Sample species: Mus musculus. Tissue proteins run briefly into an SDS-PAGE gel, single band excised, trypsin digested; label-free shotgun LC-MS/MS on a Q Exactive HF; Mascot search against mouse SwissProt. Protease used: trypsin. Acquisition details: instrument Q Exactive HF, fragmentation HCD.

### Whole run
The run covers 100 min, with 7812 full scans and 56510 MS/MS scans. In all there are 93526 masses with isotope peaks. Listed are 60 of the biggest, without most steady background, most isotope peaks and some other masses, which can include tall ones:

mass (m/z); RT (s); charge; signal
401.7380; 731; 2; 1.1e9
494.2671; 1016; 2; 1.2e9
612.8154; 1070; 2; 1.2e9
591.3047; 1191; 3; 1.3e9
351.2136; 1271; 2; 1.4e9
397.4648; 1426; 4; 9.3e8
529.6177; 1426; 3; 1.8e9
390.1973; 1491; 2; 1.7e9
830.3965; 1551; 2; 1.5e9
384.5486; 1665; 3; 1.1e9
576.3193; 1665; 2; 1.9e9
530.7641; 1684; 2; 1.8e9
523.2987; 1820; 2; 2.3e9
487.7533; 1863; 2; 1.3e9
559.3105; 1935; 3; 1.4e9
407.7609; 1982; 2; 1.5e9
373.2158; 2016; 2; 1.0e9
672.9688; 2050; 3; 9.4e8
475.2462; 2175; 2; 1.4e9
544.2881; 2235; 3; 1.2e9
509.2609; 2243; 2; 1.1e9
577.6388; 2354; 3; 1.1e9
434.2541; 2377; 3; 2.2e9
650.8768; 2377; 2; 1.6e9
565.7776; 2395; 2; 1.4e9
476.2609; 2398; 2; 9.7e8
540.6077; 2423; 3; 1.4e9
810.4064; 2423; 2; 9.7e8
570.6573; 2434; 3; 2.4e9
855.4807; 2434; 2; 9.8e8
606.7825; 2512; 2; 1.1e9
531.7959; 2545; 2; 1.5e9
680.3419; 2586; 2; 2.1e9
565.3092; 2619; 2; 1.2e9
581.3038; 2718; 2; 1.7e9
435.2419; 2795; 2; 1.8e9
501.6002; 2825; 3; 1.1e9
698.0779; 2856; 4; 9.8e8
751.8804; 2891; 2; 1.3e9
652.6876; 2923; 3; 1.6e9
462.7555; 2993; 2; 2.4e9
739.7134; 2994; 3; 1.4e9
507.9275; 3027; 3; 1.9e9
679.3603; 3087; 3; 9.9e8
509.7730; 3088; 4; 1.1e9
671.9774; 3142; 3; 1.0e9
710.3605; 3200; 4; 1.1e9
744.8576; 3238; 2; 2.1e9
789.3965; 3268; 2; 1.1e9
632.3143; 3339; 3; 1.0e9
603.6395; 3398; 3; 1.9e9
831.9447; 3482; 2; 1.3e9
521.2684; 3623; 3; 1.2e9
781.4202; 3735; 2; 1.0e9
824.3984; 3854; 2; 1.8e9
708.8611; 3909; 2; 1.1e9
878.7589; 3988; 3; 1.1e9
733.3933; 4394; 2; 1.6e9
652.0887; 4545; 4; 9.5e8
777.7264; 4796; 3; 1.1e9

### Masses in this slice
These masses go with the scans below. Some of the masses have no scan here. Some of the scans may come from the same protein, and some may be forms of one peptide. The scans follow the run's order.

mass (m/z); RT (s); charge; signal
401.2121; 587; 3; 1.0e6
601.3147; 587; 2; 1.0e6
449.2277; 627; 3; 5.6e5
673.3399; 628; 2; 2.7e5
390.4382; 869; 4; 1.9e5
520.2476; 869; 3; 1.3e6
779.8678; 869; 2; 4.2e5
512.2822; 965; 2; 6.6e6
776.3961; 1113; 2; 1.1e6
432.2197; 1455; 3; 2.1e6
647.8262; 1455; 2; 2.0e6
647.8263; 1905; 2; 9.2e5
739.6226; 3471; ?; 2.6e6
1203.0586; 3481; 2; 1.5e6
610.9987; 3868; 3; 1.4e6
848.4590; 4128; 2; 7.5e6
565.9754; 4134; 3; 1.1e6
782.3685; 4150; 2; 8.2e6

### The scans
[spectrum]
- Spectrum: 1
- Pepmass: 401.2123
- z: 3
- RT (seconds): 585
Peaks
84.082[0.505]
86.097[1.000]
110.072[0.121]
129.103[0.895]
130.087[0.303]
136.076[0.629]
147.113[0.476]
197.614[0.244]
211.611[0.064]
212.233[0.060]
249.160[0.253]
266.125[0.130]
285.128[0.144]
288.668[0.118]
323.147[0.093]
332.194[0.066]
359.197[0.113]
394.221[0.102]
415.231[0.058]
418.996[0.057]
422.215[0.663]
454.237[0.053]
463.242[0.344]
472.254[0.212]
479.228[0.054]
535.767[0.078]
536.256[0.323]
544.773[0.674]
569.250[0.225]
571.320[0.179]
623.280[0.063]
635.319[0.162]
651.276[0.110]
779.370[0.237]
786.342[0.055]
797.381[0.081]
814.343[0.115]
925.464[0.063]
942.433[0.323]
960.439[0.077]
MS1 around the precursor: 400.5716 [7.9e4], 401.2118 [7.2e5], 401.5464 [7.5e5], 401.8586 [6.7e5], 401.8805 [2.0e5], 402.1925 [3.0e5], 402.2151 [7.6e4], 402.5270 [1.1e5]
Possible identities:
#1 IYSDREYKK | 0.99
Protein: Nebulin (Neb, A0A571BF58)
Fragment matches:
  147.113 y1 +K
  463.242 y7^2+
  544.773 y8^2+ +Y
  635.319 b5
  129.103 y1-H2O
  130.087 y1-NH3
  454.237 y7-H2O^2+
  535.767 y8-H2O^2+
  536.256 y8-NH3^2+
  249.160 a2
  84.082 K-NH3 immonium
  86.097 L/I immonium
  136.076 Y immonium

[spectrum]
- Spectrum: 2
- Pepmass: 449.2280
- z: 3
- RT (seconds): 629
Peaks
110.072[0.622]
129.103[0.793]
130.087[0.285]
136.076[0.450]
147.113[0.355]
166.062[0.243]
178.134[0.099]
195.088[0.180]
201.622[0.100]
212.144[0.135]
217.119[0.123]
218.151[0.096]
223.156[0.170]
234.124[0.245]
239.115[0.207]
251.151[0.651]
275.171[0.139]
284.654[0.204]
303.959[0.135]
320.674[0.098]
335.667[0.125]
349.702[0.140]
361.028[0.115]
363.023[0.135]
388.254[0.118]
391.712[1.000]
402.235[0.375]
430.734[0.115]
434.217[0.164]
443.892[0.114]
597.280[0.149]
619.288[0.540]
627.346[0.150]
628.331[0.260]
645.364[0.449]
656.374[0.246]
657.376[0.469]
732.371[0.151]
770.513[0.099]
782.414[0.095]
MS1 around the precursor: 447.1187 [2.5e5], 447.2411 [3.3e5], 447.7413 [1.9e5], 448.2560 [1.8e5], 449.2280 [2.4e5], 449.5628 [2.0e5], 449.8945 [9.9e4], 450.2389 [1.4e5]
Possible identities:
#1 QKGHYIGC(cam)PSAK | 0.90
Protein: Nebulin (Neb, A0A571BF58)
Fragment matches:
  147.113 y1 +K
  218.151 y2 +A
  402.235 y4 +PS
  201.622 y4^2+
  619.288 y6 +GC(cam)
  732.371 y7 +I
  129.103 y1-H2O
  130.087 y1-NH3
  434.217 b4-NH3
  217.119 b4-H2O^2+
  597.280 b5-NH3
  110.072 H immonium
  136.076 Y immonium

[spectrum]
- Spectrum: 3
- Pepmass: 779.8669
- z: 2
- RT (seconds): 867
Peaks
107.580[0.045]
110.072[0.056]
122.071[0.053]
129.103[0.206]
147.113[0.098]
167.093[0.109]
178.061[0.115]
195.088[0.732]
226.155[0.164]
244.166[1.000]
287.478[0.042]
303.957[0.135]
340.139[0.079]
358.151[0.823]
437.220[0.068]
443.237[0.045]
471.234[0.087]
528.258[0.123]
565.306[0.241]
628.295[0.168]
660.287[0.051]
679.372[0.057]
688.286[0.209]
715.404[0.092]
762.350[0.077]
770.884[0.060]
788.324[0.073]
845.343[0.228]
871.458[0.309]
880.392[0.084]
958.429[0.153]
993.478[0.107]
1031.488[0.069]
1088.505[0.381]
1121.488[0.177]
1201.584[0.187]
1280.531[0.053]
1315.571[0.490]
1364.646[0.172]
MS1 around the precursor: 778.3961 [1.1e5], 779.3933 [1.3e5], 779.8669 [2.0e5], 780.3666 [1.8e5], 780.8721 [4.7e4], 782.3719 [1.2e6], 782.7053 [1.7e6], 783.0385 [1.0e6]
Possible identities:
#1 GHYIGC(cam)PSAKEDPK | 0.99
Protein: Nebulin (Neb, A0A571BF58)
Fragment matches:
  147.113 y1 +K
  244.166 y2 +P
  871.458 y8
  1031.488 y9 +C(cam)
  1088.505 y10 +G
  1201.584 y11 +I
  1364.646 y12 +Y
  195.088 b2 +GH
  358.151 b3 +Y
  471.234 b4 +I
  528.258 b5 +G
  688.286 b6 +C(cam)
  1315.571 b12
  129.103 y1-H2O
  226.155 y2-H2O
  340.139 b3-H2O
  167.093 a2
  443.237 a4
  628.295 internal PSAKED
  110.072 H immonium

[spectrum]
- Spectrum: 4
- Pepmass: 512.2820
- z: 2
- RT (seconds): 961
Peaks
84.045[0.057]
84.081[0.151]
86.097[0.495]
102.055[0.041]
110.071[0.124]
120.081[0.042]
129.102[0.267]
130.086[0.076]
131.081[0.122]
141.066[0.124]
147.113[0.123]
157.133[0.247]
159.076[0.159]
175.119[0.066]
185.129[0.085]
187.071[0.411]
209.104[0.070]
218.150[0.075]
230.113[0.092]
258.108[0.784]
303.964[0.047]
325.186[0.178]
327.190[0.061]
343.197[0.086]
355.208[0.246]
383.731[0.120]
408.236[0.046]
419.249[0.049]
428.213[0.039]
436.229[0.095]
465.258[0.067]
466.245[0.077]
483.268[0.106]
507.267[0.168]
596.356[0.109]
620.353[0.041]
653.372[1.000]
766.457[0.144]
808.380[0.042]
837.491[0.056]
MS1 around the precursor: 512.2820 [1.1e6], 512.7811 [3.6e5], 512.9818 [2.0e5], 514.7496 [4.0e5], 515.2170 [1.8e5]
Possible identities:
#1 ADAIGIQHAK | 0.99
Protein: Nebulin (Neb, A0A571BF58)
Fragment matches:
  147.113 y1 +K
  218.150 y2 +A
  355.208 y3 +H
  483.268 y4 +Q
  596.356 y5 +I
  653.372 y6 +G
  327.190 y6^2+
  766.457 y7 +I
  383.731 y7^2+
  837.491 y8 +A
  419.249 y8^2+
  187.071 b2 +AD
  258.108 b3 +A
  428.213 b5 +IG
  129.102 y1-H2O
  130.086 y1-NH3
  465.258 y4-H2O
  466.245 y4-NH3
  159.076 a2
  230.113 a3
  157.133 internal AI-CO
  185.129 internal AI
  209.104 internal HA
  436.229 internal GIQH
  84.045 Q-NH3 immonium
  84.081 K-NH3 immonium
  86.097 L/I immonium
  110.071 H immonium

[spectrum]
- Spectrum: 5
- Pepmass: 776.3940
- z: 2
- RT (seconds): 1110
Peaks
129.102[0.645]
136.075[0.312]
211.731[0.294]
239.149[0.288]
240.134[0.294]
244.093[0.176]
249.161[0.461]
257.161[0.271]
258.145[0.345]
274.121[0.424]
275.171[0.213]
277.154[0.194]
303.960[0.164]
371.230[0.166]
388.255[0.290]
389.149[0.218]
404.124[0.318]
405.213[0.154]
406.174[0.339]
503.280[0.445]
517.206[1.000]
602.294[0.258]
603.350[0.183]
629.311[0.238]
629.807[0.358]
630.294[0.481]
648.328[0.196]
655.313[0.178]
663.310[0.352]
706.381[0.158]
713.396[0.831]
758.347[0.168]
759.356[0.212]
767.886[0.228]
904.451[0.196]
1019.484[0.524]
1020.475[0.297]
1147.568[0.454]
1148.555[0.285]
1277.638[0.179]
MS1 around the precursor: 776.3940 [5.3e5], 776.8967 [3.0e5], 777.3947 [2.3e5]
Possible identities:
#1 LYQKDWDEAKQK | 0.99
Protein: Nebulin (Neb, A0A571BF58)
Fragment matches:
  275.171 y2 +QK
  603.350 y5 +EAK
  904.451 y7 +WD
  1019.484 y8 +D
  1147.568 y9 +K
  277.154 b2 +LY
  405.213 b3 +Q
  648.328 b5 +KD
  1277.638 b10
  129.102 y1-H2O
  257.161 y2-H2O
  258.145 y2-NH3
  629.311 y10-H2O^2+
  629.807 y10-NH3^2+
  630.294 b10-H2O^2+
  249.161 a2
  767.886 p-NH3^2+
  136.075 Y immonium

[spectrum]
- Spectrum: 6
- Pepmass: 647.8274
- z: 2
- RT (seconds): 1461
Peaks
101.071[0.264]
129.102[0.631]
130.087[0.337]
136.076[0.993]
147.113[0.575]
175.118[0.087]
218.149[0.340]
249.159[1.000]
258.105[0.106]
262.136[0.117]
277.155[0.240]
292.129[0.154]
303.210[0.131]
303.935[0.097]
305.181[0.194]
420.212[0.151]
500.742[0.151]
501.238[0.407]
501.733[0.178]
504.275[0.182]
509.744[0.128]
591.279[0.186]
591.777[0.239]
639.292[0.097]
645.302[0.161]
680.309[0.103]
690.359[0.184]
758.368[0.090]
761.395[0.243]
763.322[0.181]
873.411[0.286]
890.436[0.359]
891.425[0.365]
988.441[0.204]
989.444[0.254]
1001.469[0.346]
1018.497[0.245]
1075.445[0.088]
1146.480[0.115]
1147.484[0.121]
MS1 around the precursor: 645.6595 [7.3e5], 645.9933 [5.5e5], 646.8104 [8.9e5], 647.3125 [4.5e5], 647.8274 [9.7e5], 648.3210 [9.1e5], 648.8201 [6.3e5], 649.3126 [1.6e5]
Possible identities:
#1 LYQEAWNKDK | 0.99
Protein: Nebulin (Neb, A0A571BF58)
Fragment matches:
  147.113 y1 +K
  262.136 y2 +D
  504.275 y4 +NK
  690.359 y5 +W
  761.395 y6 +A
  890.436 y7 +E
  1018.497 y8 +Q
  509.744 y8^2+
  591.279 y9^2+ +Y
  277.155 b2 +LY
  129.102 y1-H2O
  130.087 y1-NH3
  873.411 y7-NH3
  1001.469 y8-NH3
  500.742 y8-H2O^2+
  501.238 y8-NH3^2+
  249.159 a2
  292.129 internal YQ
  101.071 Q immonium
  136.076 Y immonium
  591.777 y9^2+ isotope
Probable co-eluting peptide: REEMVLDDSAK, 2+, precursor 646.81. Ions: y2 218.149, y3 305.181, y4 420.212, b5 645.302, b8 988.441

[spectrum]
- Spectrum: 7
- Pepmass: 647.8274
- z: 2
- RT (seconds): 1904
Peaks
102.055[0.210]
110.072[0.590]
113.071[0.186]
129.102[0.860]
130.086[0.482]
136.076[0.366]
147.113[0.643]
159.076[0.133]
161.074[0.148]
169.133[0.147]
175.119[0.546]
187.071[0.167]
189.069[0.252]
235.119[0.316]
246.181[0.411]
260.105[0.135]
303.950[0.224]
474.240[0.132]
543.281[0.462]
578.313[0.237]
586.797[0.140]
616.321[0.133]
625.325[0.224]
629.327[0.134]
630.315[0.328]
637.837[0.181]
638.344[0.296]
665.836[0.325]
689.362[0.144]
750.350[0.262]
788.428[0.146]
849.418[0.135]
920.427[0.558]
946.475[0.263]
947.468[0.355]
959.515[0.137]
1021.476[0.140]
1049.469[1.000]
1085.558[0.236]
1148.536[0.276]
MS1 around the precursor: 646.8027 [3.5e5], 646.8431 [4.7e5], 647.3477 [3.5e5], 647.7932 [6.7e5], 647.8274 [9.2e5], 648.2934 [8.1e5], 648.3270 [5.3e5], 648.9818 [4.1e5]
Possible identities:
#1 LYREGWDEVK | 0.90
Protein: Nebulin (Neb, A0A571BF58)
Fragment matches:
  147.113 y1 +K
  246.181 y2 +V
  920.427 b7
  1049.469 b8 +E
  1148.536 b9 +V
  129.102 y1-H2O
  130.086 y1-NH3
  1021.476 a8
  102.055 E immonium
  136.076 Y immonium

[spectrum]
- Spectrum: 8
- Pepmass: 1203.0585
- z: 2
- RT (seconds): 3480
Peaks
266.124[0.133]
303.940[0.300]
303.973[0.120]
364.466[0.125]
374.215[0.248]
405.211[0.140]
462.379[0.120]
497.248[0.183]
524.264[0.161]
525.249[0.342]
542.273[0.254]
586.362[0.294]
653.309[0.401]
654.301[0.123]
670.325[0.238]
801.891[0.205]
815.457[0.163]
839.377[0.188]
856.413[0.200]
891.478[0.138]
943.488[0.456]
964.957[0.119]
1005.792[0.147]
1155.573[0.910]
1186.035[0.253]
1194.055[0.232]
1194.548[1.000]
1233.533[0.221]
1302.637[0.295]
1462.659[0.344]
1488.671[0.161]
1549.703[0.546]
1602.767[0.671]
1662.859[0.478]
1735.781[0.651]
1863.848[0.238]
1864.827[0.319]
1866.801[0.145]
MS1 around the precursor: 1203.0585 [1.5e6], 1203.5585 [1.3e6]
Possible identities:
#1 QYLHQWSC(cam)FPDQNDVIQAR | 0.99
Protein: Nebulin (Neb, A0A571BF58)
Fragment matches:
  374.215 y3 +QAR
  586.362 y5 +VI
  943.488 y8 +QND
  1155.573 y10 +PD
  1302.637 y11 +F
  1462.659 y12 +C(cam)
  1549.703 y13 +S
  1735.781 y14 +W
  1863.848 y15 +Q
  405.211 b3 +QYL
  542.273 b4 +H
  670.325 b5 +Q
  856.413 b6 +W
  524.264 b4-H2O
  525.249 b4-NH3
  653.309 b5-NH3
  839.377 b6-NH3
  1233.533 b9-NH3
  1194.055 p-H2O^2+
  1194.548 p-NH3^2+
  266.124 internal HQ

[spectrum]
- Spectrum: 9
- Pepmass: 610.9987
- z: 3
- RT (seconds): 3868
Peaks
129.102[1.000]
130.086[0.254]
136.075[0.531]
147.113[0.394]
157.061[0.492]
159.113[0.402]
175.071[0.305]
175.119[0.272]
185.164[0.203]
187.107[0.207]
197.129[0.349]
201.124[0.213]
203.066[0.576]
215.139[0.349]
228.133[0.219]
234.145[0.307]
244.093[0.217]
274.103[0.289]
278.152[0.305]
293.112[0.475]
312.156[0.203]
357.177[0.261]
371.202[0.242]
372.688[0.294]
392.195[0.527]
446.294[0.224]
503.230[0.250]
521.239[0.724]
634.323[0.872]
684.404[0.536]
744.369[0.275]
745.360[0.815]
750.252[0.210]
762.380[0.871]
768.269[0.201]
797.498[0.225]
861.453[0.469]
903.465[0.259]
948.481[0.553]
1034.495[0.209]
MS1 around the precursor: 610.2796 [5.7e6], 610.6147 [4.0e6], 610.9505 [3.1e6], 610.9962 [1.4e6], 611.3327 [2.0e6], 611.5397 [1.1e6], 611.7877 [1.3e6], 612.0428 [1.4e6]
Possible identities:
#1 TKFQSPVDMLSILHSK | 0.90
Protein: Nebulin (Neb, A0A571BF58)
Fragment matches:
  147.113 y1 +K
  234.145 y2 +S
  371.202 y3 +H
  684.404 y6 +SIL
  903.465 b8
  1034.495 b9 +M
  129.102 y1-H2O
  130.086 y1-NH3
Probable co-eluting peptide: SDSGEYELSVQIENMK, 3+, precursor 610.28. Ions: b2 203.066, y2 278.152, y3 392.195, y4 521.239, y5 634.323, y6 762.380, b7 768.269, y7 861.453, y8 948.481

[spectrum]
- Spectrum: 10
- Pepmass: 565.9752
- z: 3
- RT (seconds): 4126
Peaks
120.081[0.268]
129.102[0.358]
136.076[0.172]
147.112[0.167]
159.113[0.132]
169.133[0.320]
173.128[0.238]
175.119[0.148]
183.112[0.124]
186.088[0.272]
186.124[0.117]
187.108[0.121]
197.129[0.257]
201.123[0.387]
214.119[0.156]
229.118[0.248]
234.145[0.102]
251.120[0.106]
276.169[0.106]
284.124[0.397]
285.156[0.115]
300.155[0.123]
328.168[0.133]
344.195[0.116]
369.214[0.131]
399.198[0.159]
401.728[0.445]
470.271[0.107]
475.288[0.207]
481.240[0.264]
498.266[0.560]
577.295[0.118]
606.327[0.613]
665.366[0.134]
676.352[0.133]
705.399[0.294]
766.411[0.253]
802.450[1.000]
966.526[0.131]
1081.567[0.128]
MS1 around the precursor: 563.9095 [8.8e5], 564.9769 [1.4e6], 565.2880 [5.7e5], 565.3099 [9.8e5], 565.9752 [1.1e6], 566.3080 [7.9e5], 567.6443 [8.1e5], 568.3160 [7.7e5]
Possible identities:
#1 ANVNVPADIPVMLQSK | 0.99
Protein: Nebulin (Neb, A0A571BF58)
Fragment matches:
  147.112 y1 +K
  234.145 y2 +S
  475.288 y4 +LQ
  606.327 y5 +M
  705.399 y6 +V
  802.450 y7 +P
  401.728 y7^2+
  186.088 b2 +AN
  285.156 b3 +V
  399.198 b4 +N
  498.266 b5 +V
  129.102 y1-H2O
  344.195 y3-H2O
  481.240 b5-NH3
  470.271 a5
  169.133 internal VP-CO
  186.124 internal NV-CO
  197.129 internal VP
  201.123 internal DI-CO
  214.119 internal NV
  229.118 internal DI
  284.124 internal PAD
  300.155 internal ADI
  328.168 internal PVM

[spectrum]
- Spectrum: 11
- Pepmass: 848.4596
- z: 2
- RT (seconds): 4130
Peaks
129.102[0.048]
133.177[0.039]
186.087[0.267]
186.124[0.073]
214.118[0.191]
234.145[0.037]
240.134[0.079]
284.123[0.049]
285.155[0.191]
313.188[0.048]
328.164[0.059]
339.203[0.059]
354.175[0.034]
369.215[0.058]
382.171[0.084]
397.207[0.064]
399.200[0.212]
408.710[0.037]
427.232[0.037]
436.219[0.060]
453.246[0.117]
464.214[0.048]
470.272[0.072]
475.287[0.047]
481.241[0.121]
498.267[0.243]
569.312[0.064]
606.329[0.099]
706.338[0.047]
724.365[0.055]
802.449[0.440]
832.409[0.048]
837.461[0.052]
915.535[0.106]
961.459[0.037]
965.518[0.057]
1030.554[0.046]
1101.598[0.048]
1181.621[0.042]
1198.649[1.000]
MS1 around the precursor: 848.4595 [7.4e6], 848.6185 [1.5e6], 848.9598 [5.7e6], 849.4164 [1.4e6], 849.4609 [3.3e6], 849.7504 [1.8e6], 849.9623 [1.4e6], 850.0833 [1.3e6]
Same neutral mass as scan 10, in a different charge state and at about the same time. Shared peaks include scan 10's b2, b3, b4, b5, y2, y4, y5 and y7.
Possible identities:
#1 ANVNVPADIPVMLQSK | 0.99
Protein: Nebulin (Neb, A0A571BF58)
Fragment matches:
  234.145 y2 +SK
  475.287 y4 +LQ
  606.329 y5 +M
  802.449 y7 +PV
  915.535 y8 +I
  1030.554 y9 +D
  1101.598 y10 +A
  1198.649 y11 +P
  186.087 b2 +AN
  285.155 b3 +V
  399.200 b4 +N
  498.267 b5 +V
  129.102 y1-H2O
  1181.621 y11-NH3
  382.171 b4-NH3
  481.241 b5-NH3
  470.272 a5
  186.124 internal NV-CO
  214.118 internal NV
  284.123 internal PAD
  313.188 internal VNV
  328.164 internal NVN
  397.207 internal PADI
  427.232 internal NVNV
  569.312 internal PVMLQ

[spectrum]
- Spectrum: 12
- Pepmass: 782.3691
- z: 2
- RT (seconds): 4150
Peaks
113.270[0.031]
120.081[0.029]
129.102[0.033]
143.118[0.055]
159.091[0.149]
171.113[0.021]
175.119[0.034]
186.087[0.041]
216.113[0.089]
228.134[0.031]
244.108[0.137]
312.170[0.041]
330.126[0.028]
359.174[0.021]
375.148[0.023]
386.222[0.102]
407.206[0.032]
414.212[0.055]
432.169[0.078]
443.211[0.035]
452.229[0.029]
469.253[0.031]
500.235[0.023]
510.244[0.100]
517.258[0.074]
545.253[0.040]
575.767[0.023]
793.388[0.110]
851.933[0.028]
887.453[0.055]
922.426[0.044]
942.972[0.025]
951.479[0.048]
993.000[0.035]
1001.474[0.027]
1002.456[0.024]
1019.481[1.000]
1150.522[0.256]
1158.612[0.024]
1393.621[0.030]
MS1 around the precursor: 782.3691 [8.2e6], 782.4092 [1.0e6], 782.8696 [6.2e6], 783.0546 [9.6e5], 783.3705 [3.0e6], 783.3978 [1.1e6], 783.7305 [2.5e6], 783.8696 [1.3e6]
Possible identities:
#1 GIGWMPEGSIEMTR | 0.99
Protein: Nebulin (Neb, A0A571BF58)
Fragment matches:
  175.119 y1 +R
  407.206 y3 +MT
  793.388 y7
  922.426 y8 +E
  1019.481 y9 +P
  510.244 y9^2+
  1150.522 y10 +M
  575.767 y10^2+
  1393.621 y12 +GW
  171.113 b2 +GI
  228.134 b3 +G
  414.212 b4 +W
  545.253 b5 +M
  1001.474 y9-H2O
  1002.456 y9-NH3
  143.118 a2
  517.258 a5
  216.113 internal GW-CO
  244.108 internal GW
  375.148 internal GWM
  159.091 W immonium

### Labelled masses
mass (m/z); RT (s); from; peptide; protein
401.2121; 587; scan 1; IYSDREYKK; Neb
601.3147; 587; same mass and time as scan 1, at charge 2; IYSDREYKK; Neb
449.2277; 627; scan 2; QKGHYIGC(cam)PSAK; Neb
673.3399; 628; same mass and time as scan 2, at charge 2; QKGHYIGC(cam)PSAK; Neb
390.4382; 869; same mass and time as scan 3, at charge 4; GHYIGC(cam)PSAKEDPK; Neb
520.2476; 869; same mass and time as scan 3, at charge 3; GHYIGC(cam)PSAKEDPK; Neb
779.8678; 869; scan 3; GHYIGC(cam)PSAKEDPK; Neb
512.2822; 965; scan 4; ADAIGIQHAK; Neb
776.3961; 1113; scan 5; LYQKDWDEAKQK; Neb
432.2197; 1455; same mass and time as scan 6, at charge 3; LYQEAWNKDK; Neb
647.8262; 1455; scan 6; LYQEAWNKDK; Neb
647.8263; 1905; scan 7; LYREGWDEVK; Neb
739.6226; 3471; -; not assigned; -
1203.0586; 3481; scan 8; QYLHQWSC(cam)FPDQNDVIQAR; Neb
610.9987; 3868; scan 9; TKFQSPVDMLSILHSK; Neb
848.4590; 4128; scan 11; ANVNVPADIPVMLQSK; Neb
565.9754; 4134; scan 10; ANVNVPADIPVMLQSK; Neb
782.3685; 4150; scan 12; GIGWMPEGSIEMTR; Neb

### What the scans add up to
- Scans 1, 2, 3, 4, 5, 6, 7, 8, 9, 10, 11 and 12: 11 peptides of Nebulin (Neb, A0A571BF58). These scans cover residues 4036-4044, 4117-4130, 4175-4184, 4210-4221, 4428-4443, 4470-4479, 4497-4512, 4565-4583, 4696-4705 and 4779-4794 of its 7523 residues.